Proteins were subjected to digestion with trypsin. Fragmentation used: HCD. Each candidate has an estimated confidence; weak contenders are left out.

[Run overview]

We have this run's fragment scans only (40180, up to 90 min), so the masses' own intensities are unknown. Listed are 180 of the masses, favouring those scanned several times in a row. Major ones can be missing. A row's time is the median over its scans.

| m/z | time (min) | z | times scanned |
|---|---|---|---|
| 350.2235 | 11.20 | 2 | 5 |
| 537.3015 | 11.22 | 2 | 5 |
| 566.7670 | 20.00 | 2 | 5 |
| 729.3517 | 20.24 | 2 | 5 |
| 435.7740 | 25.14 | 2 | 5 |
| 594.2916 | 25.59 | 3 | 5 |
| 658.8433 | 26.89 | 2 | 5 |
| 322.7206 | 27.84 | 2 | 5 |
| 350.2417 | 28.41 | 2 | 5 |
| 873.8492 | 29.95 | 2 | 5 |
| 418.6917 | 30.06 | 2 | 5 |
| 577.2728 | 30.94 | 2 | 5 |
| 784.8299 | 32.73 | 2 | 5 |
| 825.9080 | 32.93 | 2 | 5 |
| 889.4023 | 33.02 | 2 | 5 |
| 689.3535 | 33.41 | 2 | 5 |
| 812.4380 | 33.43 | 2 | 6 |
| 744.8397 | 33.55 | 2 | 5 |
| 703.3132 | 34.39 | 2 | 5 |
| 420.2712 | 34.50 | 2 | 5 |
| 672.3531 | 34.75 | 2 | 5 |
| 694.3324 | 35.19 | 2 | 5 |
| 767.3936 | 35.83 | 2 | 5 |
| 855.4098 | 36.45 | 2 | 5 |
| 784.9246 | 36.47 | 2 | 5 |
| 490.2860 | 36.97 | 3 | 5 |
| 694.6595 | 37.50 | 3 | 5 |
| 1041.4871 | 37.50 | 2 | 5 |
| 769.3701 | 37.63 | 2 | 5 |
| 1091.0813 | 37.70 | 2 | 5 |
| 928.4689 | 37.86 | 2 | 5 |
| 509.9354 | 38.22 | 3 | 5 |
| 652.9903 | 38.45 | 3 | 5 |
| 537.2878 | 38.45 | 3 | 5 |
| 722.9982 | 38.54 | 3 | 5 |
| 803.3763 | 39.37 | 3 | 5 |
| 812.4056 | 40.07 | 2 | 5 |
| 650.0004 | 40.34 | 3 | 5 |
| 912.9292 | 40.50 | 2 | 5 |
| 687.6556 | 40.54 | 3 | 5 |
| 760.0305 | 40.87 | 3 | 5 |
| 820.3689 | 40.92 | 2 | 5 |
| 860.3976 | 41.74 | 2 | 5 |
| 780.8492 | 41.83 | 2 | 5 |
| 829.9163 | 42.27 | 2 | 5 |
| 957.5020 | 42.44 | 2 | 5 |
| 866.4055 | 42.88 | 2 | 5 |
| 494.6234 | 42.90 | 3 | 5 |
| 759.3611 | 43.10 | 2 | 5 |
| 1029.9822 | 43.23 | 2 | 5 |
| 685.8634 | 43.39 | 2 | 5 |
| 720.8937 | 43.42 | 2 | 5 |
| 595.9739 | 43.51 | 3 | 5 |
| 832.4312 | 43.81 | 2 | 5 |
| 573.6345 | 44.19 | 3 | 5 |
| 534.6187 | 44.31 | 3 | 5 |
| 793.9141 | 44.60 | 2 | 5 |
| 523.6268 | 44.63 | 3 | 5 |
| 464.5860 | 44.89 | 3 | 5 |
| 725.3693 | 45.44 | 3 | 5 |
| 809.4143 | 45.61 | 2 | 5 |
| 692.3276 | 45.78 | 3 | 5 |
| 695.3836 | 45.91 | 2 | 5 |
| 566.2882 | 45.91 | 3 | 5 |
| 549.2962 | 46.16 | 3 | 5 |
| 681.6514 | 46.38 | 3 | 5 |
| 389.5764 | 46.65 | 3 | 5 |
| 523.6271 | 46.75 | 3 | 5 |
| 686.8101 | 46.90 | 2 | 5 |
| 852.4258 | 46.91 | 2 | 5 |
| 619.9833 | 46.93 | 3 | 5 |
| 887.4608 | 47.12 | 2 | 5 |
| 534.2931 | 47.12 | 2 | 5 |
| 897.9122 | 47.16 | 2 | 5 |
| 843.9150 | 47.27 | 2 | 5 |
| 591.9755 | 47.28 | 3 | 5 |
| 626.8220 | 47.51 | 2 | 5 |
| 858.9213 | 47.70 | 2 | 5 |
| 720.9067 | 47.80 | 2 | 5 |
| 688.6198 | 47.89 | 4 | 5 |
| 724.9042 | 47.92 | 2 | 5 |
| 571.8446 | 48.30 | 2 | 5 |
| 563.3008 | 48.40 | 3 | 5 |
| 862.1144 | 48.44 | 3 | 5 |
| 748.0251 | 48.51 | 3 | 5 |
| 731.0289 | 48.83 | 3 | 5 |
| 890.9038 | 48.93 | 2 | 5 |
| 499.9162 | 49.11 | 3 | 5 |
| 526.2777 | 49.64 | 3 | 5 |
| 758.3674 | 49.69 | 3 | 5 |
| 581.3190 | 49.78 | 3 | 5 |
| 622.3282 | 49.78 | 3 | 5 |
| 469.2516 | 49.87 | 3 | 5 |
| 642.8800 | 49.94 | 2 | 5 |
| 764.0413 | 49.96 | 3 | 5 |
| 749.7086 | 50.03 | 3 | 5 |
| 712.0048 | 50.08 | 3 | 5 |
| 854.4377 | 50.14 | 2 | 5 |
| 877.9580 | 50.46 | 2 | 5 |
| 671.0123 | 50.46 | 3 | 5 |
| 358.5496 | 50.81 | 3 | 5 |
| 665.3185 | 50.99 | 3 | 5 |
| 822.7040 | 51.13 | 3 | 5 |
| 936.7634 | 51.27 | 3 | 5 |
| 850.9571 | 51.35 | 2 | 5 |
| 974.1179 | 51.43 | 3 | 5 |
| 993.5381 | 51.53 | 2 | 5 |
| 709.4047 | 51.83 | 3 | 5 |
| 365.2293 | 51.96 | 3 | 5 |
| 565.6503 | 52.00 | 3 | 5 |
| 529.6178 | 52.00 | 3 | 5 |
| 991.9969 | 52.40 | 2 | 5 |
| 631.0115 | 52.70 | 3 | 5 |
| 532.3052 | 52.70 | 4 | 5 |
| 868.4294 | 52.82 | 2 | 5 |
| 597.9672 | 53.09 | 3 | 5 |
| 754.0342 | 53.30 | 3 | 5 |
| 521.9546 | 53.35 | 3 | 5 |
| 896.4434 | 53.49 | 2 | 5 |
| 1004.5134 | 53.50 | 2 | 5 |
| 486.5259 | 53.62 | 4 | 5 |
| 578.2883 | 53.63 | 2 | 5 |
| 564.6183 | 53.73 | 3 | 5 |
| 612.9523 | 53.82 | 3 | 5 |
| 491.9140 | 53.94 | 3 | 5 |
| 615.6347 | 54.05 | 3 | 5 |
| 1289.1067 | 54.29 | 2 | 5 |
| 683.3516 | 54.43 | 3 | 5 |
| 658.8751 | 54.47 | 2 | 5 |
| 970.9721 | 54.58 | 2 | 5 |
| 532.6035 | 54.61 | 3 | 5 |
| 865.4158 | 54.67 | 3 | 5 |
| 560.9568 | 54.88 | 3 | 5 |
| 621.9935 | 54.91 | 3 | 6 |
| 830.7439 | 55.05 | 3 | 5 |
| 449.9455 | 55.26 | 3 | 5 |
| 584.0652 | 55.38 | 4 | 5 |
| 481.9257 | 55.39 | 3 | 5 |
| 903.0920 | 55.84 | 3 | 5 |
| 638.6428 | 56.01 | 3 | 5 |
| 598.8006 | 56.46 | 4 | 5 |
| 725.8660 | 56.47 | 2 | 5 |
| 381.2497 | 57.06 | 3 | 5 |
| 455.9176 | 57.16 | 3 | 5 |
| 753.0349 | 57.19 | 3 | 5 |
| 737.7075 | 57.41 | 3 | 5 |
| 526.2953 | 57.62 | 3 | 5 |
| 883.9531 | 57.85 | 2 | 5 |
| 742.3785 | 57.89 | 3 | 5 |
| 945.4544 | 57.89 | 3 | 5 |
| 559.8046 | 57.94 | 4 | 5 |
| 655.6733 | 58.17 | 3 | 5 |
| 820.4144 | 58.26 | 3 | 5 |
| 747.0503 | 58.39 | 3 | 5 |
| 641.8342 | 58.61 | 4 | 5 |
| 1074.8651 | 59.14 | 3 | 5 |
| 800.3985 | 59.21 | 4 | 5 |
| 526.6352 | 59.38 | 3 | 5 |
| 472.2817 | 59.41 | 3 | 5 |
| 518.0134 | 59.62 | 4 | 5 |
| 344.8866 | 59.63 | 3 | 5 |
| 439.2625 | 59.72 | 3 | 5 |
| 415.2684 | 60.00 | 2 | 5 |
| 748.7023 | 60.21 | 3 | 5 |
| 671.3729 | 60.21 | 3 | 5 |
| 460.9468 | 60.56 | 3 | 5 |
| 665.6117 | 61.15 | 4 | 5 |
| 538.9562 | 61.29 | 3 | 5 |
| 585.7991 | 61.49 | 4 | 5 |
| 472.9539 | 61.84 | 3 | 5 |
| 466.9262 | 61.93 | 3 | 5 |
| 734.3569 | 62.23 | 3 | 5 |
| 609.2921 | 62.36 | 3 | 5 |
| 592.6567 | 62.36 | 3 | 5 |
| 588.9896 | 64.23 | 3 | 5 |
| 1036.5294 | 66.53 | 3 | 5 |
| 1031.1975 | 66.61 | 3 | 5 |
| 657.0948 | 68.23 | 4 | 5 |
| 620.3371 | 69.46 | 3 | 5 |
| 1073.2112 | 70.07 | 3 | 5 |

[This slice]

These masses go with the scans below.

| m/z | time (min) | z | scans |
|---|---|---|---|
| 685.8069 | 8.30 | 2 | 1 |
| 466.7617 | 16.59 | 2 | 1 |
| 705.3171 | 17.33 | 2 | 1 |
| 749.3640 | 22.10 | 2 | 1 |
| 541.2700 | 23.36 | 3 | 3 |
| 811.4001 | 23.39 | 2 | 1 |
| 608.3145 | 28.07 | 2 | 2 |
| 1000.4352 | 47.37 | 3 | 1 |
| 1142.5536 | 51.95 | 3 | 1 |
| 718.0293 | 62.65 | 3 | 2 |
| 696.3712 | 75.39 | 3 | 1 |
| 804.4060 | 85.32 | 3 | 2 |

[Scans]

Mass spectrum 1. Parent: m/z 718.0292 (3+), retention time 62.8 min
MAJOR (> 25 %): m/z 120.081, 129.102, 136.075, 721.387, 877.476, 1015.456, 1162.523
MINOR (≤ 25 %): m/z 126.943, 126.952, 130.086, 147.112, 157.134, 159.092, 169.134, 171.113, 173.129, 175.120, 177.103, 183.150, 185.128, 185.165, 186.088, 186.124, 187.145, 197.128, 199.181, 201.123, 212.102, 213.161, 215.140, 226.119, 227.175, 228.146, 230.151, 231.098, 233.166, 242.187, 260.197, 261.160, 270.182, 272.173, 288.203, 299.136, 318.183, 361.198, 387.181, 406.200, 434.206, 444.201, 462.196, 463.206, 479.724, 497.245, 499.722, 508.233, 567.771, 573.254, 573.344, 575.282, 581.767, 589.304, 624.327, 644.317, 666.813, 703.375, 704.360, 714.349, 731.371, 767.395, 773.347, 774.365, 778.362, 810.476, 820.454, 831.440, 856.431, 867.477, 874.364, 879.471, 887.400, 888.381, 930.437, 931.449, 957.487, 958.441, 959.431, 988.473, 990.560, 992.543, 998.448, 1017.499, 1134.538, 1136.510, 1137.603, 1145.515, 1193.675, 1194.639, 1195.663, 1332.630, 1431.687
Peak identities: y6+ (721.387), immonium F (120.081), y8+ (877.476), b10+ (1015.456), y1-H2O+ (129.102), b11+ (1162.523), immonium Y (136.075), y9+ (990.560), b7+ (773.347), b9++ (479.724), y1+ (147.112), b10++ (508.233), b8++ (444.201), b5+ (497.245), b8+ (887.400), int FENA (462.196), y7+ (820.454), b9+ (958.441), int FL-CO (233.166), y11+ (1194.639), y6++ (361.198), int PNS (299.136), b6+ (644.317), int PNSYI (575.282), b11++ (581.767), b2+ (228.146), y1-NH3+ (130.086), y6-NH3+ (704.360), y2+ (260.197), int NA (186.088), b13+ (1332.630), int PN (212.102), int FL (261.160), b10-NH3++ (499.722), int APG (226.119), y6-H2O+ (703.375), b10-NH3+ (998.448), int LGV (270.182), b11-NH3++ (573.254), b13++ (666.813), int LG (171.113), b11-NH3+ (1145.515), y2-H2O+ (242.187), a9+ iso1 (931.449), b7++ (387.181), int VP (197.128), int GFL (318.183), int VP-CO (169.134), b14+ (1431.687), a9+ (930.437), y5+ (624.327)
ID: RAPGDFENAGFLGVPNSYIK
Chance of being right: 99%
Lower-ranked matches: nothing close

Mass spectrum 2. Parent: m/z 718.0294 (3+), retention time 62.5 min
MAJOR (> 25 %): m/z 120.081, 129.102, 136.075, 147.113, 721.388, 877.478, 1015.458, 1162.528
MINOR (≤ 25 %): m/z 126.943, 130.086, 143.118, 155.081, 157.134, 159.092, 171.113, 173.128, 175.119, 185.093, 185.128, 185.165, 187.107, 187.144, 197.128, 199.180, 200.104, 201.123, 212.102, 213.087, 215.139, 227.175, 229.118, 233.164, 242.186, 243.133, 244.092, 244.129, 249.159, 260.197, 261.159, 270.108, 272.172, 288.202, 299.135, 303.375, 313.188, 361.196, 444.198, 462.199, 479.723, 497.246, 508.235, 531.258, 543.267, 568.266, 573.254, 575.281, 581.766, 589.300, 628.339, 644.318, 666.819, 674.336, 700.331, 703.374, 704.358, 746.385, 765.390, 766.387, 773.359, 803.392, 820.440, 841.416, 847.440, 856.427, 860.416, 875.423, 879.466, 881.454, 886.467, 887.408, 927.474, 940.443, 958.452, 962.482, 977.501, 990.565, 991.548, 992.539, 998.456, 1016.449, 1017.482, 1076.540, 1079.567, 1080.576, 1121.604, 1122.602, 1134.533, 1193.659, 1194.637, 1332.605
Same precursor as scan 1 and at about the same time. Shared peaks include that scan's b13++, y1+, y2+, y6+, y6++, y8+, y9+ and y11+.
Peak identities: immonium F (120.081), y6+ (721.388), y1-H2O+ (129.102), y8+ (877.478), immonium Y (136.075), b10+ (1015.458), b11+ (1162.528), y1+ (147.113), y9+ (990.565), b8++ (444.198), b8+ (887.408), a11+ (1134.533), b5+ (497.246), y11+ (1194.637), b7+ (773.359), int FENA (462.199), b9++ (479.723), b6+ (644.318), b10++ (508.235), b11++ (581.766), b9+ (958.452), y1-NH3+ (130.086), y6++ (361.196), int PN (212.102), y6-NH3+ (704.358), y6-H2O+ (703.374), int PNS (299.135), int LG (171.113), int VP (197.128), int FL (261.159), int FL-CO (233.164), y2-H2O+ (242.186), int LG-CO (143.118), int PNSYI (575.281), y14-NH3++ (746.385), b13++ (666.819), y2+ (260.197), b11-NH3++ (573.254), int EN (244.092), int PG (155.081), precursor++ (1076.540), int PGD (270.108)
ID: RAPGDFENAGFLGVPNSYIK
Chance of being right: 99%
Lower-ranked matches: nothing close

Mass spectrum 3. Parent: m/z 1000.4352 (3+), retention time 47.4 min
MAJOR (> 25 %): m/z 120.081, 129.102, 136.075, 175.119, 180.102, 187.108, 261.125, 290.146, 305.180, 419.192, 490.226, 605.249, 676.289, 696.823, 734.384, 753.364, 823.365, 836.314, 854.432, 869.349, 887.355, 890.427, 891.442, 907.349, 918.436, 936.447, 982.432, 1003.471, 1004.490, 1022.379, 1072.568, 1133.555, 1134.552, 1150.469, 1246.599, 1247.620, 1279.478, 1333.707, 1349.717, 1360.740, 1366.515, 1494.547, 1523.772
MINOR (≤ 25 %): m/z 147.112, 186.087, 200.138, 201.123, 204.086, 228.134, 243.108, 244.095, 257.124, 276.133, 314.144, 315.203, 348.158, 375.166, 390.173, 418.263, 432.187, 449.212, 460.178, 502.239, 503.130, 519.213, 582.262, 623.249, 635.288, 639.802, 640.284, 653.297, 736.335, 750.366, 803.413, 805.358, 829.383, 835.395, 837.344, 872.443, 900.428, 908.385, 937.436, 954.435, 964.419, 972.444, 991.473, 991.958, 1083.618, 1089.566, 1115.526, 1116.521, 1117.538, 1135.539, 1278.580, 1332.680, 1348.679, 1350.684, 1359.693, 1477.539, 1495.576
Peak identities: y12+ (1366.515), y9+ (1022.379), y8+ (907.349), y7+ (836.314), y4+ (490.226), y6+ (676.289), b8+ (1003.471), y1+ (175.119), y11+ (1279.478), b12++ (753.364), b11++ (696.823), y5+ (605.249), immonium F (120.081), y3+ (419.192), b2+ (261.125), y13+ (1494.547), y2+ (290.146), y13-NH3+ (1477.539), b3+ (390.173), b4+ (519.213), b10+ (1278.580), b10++ (639.802), b8++ (502.239)
ID: LM[+15.9949]EEKNELFQNLQSEQDAC[+57.0215]ADAEDR
Chance of being right: 99%
Lower-ranked matches: nothing close

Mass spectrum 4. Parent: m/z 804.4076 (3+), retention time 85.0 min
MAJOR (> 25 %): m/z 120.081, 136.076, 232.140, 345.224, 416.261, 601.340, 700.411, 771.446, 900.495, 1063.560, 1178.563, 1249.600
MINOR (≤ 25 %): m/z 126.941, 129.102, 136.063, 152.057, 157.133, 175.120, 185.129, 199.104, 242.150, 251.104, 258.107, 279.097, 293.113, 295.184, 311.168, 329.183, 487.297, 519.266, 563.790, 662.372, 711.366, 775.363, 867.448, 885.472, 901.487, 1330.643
Peak identities: immonium Y (136.076), y6+ (601.340), y8+ (771.446), y7+ (700.411), y9+ (900.495), y2+ (232.140), y10+ (1063.560), y3+ (345.224), y4+ (416.261), y11+ (1178.563), y12+ (1249.600), y5+ (487.297), int YE (293.113), a2+ (157.133), b2+ (185.129), b4+ (329.183), int DY (279.097), int DY-CO (251.104), b4-H2O+ (311.168), int AAD (258.107), y1+ (175.120), b3+ (242.150)
ID: AIGSVDSNGVTSAADYEAVNAALGR selected as M+3
Chance of being right: 70%
Lower-ranked matches: AIGSVDSN[+0.9840]GVTSAADYEAVNAALGR selected as M+2 [20%]
Deamidation and a 13C precursor both add about 1 Da.

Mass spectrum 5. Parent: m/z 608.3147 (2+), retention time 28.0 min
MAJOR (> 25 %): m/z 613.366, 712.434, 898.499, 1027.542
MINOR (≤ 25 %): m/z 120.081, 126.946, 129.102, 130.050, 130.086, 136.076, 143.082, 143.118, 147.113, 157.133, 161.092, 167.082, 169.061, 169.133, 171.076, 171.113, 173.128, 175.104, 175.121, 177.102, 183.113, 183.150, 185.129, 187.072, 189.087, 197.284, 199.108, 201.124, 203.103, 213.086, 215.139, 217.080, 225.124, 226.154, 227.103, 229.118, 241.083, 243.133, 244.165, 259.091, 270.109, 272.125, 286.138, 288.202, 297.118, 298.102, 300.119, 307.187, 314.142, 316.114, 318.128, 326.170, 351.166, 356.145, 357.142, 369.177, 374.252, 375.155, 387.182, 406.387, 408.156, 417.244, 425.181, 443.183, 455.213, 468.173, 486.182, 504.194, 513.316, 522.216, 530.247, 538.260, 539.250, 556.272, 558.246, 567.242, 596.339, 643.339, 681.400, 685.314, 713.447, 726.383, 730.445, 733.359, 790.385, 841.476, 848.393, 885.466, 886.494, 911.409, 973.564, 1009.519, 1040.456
Peak identities: y5+ (613.366), y8+ (898.499), y6+ (712.434), y9+ (1027.542), b2-H2O+ (171.076), y2+ (288.202), a2+ (161.092), b2+ (189.087), y1+ (175.121), b3-H2O+ (300.119), y5++ (307.187), y7+ (841.476), int EGE (316.114), int EGE-H2O (298.102), int EL-CO (215.139), y5-NH3+ (596.339), b5-H2O+ (486.182), b5+ (504.194), int EG (187.072), int EL (243.133), int GEV (286.138), y3+ (417.244), int EV (229.118), int EV-CO (201.124), b4+ (375.155), int EVP (326.170), b4-H2O+ (357.142), int EG-H2O (169.061), int EL-H2O (225.124), b3+ (318.128)
ID: STEGEVPVELR
Chance of being right: 99%
Lower-ranked matches: nothing close

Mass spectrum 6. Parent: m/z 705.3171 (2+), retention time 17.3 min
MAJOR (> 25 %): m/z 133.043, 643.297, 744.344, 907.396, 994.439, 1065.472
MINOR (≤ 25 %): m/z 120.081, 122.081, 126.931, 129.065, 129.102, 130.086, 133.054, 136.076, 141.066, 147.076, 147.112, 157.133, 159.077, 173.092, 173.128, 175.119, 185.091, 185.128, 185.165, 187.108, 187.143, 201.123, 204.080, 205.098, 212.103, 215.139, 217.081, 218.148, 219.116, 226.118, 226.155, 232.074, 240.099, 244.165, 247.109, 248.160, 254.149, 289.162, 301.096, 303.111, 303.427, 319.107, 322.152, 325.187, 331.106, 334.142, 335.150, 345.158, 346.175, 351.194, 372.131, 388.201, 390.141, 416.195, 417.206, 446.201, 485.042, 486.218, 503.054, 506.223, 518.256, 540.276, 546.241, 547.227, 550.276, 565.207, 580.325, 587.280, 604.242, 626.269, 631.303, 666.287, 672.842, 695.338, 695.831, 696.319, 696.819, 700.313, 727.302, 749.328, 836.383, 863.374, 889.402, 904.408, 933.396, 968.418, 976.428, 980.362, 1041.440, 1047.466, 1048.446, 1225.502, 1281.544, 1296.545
Peak identities: y5+ (643.297), y8+ (994.439), y6+ (744.344), y9+ (1065.472), y7+ (907.396), immonium C(cam) (133.043), b3+ (345.158), int AC[+57.0215] (232.074), b2+ (185.128), a2+ (157.133), y5-NH3+ (626.269), y4+ (546.241), y1+ (175.119), int C[+57.0215]AS (319.107), int AC[+57.0215]-CO (204.080), immonium Y (136.076), y10+ (1225.502), int C[+57.0215]AS-H2O (301.096), y8-H2O+ (976.428), precursor-H2O++ iso1 (696.819), precursor-H2O++ (696.319), int AC[+57.0215]A (303.111), y10-H2O++ (604.242), y9-H2O+ (1047.466), y2+ (289.162), b4+ (416.195), int AS-H2O (141.066), y9-NH3+ (1048.446), y7-H2O+ (889.402), b6+ (666.287), int AC[+57.0215]AS (390.141), int PC[+57.0215]N (372.131), b7-H2O+ (749.328), int AS (159.077), y11+ (1296.545), a4+ (388.201)
ID: LAC[+57.0215]ASYTPPC[+57.0215]NR
Chance of being right: 99%
Lower-ranked matches: nothing close

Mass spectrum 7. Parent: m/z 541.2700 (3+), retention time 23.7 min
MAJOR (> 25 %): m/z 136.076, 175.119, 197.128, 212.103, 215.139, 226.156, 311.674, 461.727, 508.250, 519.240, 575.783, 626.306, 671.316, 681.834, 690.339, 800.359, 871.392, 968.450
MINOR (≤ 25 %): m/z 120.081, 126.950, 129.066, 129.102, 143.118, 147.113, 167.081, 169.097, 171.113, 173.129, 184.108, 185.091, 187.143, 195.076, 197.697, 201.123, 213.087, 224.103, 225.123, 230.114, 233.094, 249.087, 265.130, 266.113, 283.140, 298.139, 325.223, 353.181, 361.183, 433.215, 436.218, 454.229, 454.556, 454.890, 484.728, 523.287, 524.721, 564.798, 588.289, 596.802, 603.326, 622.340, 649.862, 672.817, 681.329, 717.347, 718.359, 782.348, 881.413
Peak identities: y9++ (461.727), y10++ (519.240), y12++ (626.306), a2+ (215.139), y11++ (575.783), y5++ (311.674), int QT-H2O (212.103), y1+ (175.119), y13++ (690.339), b2-H2O+ (225.123), b3-H2O+ (353.181), y5+ (622.340), y13-H2O++ (681.329), immonium F (120.081), b4-H2O+ (454.229), int QT (230.114), y8++ (433.215), int GA (129.066)
ID: ELQTLDGGADSGFRR
Chance of being right: 99%
Lower-ranked matches: nothing close

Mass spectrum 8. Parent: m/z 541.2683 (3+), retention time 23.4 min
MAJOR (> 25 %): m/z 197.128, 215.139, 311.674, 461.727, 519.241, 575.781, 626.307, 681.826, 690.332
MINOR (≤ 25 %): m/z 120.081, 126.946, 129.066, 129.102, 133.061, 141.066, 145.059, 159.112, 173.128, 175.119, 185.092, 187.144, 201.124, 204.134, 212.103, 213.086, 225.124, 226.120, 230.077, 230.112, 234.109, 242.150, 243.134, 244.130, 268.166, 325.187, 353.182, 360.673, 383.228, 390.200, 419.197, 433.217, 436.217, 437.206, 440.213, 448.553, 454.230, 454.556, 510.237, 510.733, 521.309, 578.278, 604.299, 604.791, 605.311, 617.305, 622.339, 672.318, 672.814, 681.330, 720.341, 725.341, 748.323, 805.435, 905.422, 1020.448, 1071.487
The same precursor as scan 7 and at about the same time. Recurring here: that scan's y5+, y5++, y8++, y9++, y10++, y11++, y12++ and y13++.
Peak identities: y9++ (461.727), y12++ (626.307), y10++ (519.241), a2+ (215.139), y11++ (575.781), y5++ (311.674), y13-NH3++ (681.826), y13++ (690.332), b3-H2O+ (353.182), b2-H2O+ (225.124), y5+ (622.339), y13-H2O++ (681.330), y1+ (175.119), b4-H2O+ (454.230), int QT-H2O (212.103), y10-H2O++ (510.237), y10-NH3+ (1020.448), y5-NH3+ (605.311), int LQ (242.150), int GA (129.066), b2+ (243.134), immonium F (120.081), y12-H2O++ (617.305), y10-NH3++ (510.733), int QT (230.112), y8++ (433.217), y9-NH3+ (905.422), int DGG (230.077), y6-NH3+ (720.341), int SG (145.059), y6-NH3++ (360.673)
ID: ELQTLDGGADSGFRR
Chance of being right: 99%
Lower-ranked matches: nothing close

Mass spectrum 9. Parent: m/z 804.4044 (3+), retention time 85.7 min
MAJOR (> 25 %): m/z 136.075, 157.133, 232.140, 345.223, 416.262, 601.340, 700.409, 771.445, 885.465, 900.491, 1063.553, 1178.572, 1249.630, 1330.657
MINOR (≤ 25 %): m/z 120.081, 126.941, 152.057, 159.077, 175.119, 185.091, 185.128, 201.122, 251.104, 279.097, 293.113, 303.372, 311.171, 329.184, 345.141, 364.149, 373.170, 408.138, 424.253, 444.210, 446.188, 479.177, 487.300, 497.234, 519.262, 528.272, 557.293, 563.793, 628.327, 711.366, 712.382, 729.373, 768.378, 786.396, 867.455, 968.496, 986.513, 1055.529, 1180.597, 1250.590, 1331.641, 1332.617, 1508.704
Peak identities: y8+ (771.445), y6+ (601.340), immonium Y (136.075), y7+ (700.409), y9+ (900.491), y2+ (232.140), y11+ (1178.572), y4+ (416.262), y3+ (345.223), a2+ (157.133), y10+ (1063.553), y12+ (1249.630), y5+ (487.300), int YE (293.113), b2+ (185.128), b4-H2O+ (311.171), int DY-CO (251.104), int SAAD (345.141), b4+ (329.184), int DYE (408.138), int ADYE (479.177), int YEA (364.149), int DY (279.097), int SA (159.077), b16+ (1508.704), y1+ (175.119), int VT (201.122)
ID: AIGSVDSNGVTSAADYEAVNAALGR selected as M+3
Chance of being right: 75%
Lower-ranked matches: AIGSVDSN[+0.9840]GVTSAADYEAVNAALGR selected as M+2 [15%]
Deamidation and a 13C precursor both add about 1 Da.

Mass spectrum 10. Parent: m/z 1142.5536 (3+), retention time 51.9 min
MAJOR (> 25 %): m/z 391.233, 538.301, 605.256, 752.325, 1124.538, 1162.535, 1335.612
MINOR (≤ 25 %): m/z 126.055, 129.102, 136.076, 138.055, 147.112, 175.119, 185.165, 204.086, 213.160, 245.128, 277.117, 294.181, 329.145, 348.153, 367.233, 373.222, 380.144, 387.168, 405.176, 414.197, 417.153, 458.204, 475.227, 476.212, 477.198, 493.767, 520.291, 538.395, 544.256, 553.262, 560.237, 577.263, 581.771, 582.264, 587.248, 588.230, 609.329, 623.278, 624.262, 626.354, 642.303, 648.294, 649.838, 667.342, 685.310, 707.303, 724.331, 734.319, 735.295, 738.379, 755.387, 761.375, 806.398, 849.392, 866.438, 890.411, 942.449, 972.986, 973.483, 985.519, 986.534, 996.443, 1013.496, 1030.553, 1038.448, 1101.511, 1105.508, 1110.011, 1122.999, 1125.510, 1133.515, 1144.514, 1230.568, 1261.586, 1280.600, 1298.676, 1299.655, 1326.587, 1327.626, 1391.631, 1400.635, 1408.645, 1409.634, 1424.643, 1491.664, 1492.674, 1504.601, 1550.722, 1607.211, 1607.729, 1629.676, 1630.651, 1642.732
Peak identities: y11+ (1162.535), a2+ (185.165), b2+ (213.160), y1+ (175.119), y12+ (1261.586), y11++ (581.771), y26-NH3++ (1391.631), y13+ (1424.643), y10+ (1105.508), y3-NH3+ (373.222), y7+ (806.398), y28++ (1492.674), immonium Y (136.076), y10-H2O++ (544.256), y10++ (553.262), y20++ (1101.511), b6+ (626.354), b14-NH3+ (1408.645), b6-NH3+ (609.329), y11-H2O+ (1144.514)
ID: VILDNADPNTIGSDYINANYVGPSDSEEASKR selected as M+1
Chance of being right: 60%
Lower-ranked matches: VILDNADPN[+0.9840]TIGSDYINANYVGPSDSEEASKR [20%]; VILDNADPNTIGSDYIN[+0.9840]ANYVGPSDSEEASKR [5%]
Deamidation and a 13C precursor both add about 1 Da.

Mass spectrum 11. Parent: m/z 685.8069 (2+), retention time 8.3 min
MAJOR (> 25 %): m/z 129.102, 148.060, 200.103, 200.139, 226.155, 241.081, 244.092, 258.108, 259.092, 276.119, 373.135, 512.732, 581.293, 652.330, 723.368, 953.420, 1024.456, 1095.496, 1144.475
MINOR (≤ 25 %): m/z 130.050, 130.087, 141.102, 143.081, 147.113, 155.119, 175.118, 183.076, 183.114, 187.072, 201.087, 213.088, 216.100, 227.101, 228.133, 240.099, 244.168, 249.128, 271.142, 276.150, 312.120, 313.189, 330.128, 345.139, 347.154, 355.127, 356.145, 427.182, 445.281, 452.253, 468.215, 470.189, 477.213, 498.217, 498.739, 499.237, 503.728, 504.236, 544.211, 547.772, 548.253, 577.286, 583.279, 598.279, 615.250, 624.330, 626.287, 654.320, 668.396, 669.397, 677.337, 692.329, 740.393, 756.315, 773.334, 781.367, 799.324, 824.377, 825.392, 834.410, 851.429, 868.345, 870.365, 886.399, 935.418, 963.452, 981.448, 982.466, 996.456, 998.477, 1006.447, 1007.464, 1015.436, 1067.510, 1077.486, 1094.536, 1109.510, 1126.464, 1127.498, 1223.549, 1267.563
Peak identities: y2-NH3+ (259.092), y2-H2O+ (258.108), b10+ (1024.456), b11+ (1095.496), int PK (226.155), b9+ (953.420), int PKPEEA (652.330), int AQ (200.103), y2+ (276.119), b10++ (512.732), b3+ (244.092), y1+ (148.060), b4+ (373.135), int PKPEE (581.293), y9+ (998.477), y3-NH3+ (330.128), y1-H2O+ (130.050), y9-NH3+ (981.448), b9++ (477.213), int PEEAA (498.217), int EEP (356.145), b11-H2O+ (1077.486), int PEEA (427.182), int AA (143.081), b8+ (824.377), b11++ (548.253), int EA-H2O (183.076), b10-H2O+ (1006.447), y7+ (773.334), b10-H2O++ (503.728), b12+ (1223.549), a10+ (996.456), a4+ (345.139), b6+ (598.279), y3+ (347.154), int EP (227.101), int GE (187.072), int EPKP (452.253), b9-H2O+ (935.418), b4-H2O+ (355.127), a3+ (216.100), int AAQ (271.142), y10-H2O+ (1109.510), b5+ (470.189), int EA (201.087)
ID: GGEEPKPEEAAQE
Chance of being right: 99%
Lower-ranked matches: nothing close

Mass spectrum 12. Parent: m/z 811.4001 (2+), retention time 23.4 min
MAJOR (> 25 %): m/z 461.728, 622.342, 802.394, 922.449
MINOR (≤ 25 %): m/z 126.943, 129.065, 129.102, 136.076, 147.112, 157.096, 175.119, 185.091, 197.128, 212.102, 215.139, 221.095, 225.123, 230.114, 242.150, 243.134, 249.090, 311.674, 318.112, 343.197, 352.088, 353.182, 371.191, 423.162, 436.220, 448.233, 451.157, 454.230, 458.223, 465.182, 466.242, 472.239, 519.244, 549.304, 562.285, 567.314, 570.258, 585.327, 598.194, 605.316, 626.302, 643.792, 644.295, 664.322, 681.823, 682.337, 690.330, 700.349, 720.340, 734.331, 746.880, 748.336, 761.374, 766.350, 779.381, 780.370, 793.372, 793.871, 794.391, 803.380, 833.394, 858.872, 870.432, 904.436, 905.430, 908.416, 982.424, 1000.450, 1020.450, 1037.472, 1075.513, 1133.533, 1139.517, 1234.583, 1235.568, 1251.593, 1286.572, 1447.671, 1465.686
The same neutral mass as scan 7, in a different charge state and at about the same time. Shared peaks include scan 7's y1+, y5+, y9++, y10++, y12++ and y13++.
Peak identities: y9++ (461.728), precursor-H2O++ (802.394), y5+ (622.342), y9+ (922.449), y1+ (175.119), y14++ (746.880), y10-NH3+ (1020.450), b4-H2O+ (454.230), b3-H2O+ (353.182), b6+ (700.349), y9-NH3+ (905.430), y12-NH3+ (1234.583), b3+ (371.191), y13++ (690.330), b4+ (472.239), b10+ (1000.450), b5-H2O+ (567.314), a2+ (215.139), b14+ (1447.671), y13-NH3++ (681.823), y9-H2O+ (904.436), y11-NH3+ (1133.533), int QT (230.114), int QTLD (458.223), y12++ (626.302), y6-NH3+ (720.340), y10++ (519.244), b6-H2O+ (682.337), y10+ (1037.472), int SGFR (448.233), y12+ (1251.593), b5+ (585.327), b2-H2O+ (225.123), int LQ (242.150), b2+ (243.134), y5-NH3+ (605.316), a3+ (343.197), int GA (129.065), int QT-H2O (212.102)
ID: ELQTLDGGADSGFRR
Chance of being right: 99%
Lower-ranked matches: nothing close

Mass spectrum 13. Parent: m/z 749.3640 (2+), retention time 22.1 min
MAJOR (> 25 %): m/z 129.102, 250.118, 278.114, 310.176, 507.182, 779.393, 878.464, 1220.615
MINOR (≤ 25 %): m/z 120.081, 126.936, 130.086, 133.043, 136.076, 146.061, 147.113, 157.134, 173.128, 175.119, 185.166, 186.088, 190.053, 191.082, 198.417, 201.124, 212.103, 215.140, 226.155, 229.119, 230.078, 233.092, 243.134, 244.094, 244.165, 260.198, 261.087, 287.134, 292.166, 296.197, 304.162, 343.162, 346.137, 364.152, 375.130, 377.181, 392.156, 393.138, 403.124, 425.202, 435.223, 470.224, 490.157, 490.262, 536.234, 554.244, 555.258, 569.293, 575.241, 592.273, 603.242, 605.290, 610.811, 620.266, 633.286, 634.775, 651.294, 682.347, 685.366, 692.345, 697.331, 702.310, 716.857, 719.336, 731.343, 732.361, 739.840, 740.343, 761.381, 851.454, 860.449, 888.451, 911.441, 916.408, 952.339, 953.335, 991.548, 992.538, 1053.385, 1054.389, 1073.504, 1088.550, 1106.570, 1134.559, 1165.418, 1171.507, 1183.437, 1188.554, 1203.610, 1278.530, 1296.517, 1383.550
Peak identities: y6+ (779.393), a2+ (250.118), y2+ (310.176), y7+ (878.464), y10+ (1220.615), y1-H2O+ (129.102), b2+ (278.114), b4+ (507.182), immonium Y (136.076), y1+ (147.113), y9+ (1106.570), int PKED (470.224), int DI-CO (201.124), int PKEDY (633.286), y8+ (991.548), b10+ (1188.554), y6-H2O+ (761.381), b4-NH3+ (490.157), int NDI (343.162), b5+ (620.266), y1-NH3+ (130.086), int YND (393.138), y10++ (610.811), int PK (226.155), a5+ (592.273), y4+ (554.244), y3+ (425.202), b6+ (719.336), y11++ (692.345), b3+ (392.156), y5+ (682.347), int ND (230.078), b5-NH3+ (603.242), b2-NH3+ (261.087), b3-NH3+ (375.130), y7-H2O+ (860.449), b6-NH3+ (702.310), int DI (229.119), y2-H2O+ (292.166), y4-H2O+ (536.234)
ID: NYNDIVPKEDYK
Chance of being right: 99%
Lower-ranked matches: nothing close

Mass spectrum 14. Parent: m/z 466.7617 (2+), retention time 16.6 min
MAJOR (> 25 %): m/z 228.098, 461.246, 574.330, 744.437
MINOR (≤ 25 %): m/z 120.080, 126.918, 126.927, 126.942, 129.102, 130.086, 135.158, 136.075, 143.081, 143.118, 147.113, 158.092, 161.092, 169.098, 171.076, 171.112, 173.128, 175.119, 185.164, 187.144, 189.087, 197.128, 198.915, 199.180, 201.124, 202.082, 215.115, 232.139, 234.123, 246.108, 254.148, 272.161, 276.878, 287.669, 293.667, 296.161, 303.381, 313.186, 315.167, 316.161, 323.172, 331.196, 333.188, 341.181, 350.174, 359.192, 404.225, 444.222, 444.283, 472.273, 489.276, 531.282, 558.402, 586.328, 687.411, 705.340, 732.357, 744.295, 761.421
Peak identities: y5+ (461.246), y6+ (574.330), y8+ (744.437), b3-H2O+ (228.098), b3+ (246.108), a4+ (331.196), b4+ (359.192), a2+ (161.092), b2+ (189.087), int GL-CO (143.118), y1+ (175.119), y7+ (687.411), y4+ (404.225), b2-H2O+ (171.076), b4-H2O+ (341.181), y2+ (232.139), int GL (171.112), int TGL (272.161), y3+ (333.188), y6++ (287.669), y5-NH3+ (444.222), y3-NH3+ (316.161), a5+ (444.283), b5+ (472.273), int TGL-H2O (254.148), y1-NH3+ (158.092), y2-NH3+ (215.115)
ID: STGLIGATGR
Chance of being right: 99%
Lower-ranked matches: nothing close

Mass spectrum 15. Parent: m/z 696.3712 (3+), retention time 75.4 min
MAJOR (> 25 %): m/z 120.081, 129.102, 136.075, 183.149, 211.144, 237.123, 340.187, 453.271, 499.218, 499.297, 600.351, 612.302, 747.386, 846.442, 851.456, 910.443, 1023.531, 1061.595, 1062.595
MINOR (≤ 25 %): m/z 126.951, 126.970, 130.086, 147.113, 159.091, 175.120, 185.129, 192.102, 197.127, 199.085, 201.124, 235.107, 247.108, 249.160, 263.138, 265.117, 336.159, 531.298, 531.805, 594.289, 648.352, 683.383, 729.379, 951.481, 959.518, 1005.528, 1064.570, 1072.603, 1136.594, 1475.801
Peak identities: immonium Y (136.075), y7+ (910.443), y4+ (499.297), y7-CH4SO+ (846.442), int IP-CO (183.149), int PLE (340.187), y5+ (600.351), y8+ (1023.531), y6+ (747.386), int IP (211.144), int IPLE (453.271), a2+ (237.123), b4+ (499.218), b5+ (612.302), y6-CH4SO+ (683.383), y1+ (175.120), y6-H2O+ (729.379), b8+ (951.481), int AI (185.129), b2+ (265.117), int YA (235.107), b2-H2O+ (247.108), b9+ (1064.570), b5-H2O+ (594.289), y8-H2O+ (1005.528), y9+ (1136.594), y12+ (1475.801)
ID: YTYAIPLEIIYM[+15.9949]TPLNR
Chance of being right: 99%
Lower-ranked matches: nothing close

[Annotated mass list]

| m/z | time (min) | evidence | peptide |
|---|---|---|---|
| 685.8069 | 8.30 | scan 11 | GGEEPKPEEAAQE |
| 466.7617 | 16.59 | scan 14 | STGLIGATGR |
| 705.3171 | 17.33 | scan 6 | LAC[+57.0215]ASYTPPC[+57.0215]NR |
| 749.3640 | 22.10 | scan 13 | NYNDIVPKEDYK |
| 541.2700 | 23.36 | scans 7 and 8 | ELQTLDGGADSGFRR |
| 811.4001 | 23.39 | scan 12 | ELQTLDGGADSGFRR |
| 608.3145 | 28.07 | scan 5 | STEGEVPVELR |
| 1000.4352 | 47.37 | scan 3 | LM[+15.9949]EEKNELFQNLQSEQDAC[+57.0215]ADAEDR |
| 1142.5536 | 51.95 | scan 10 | VILDNADPNTIGSDYINANYVGPSDSEEASKR selected as M+1 (uncertain) |
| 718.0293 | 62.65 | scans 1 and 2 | RAPGDFENAGFLGVPNSYIK |
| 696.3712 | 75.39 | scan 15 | YTYAIPLEIIYM[+15.9949]TPLNR |
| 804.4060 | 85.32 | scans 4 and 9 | AIGSVDSNGVTSAADYEAVNAALGR selected as M+3 (uncertain) |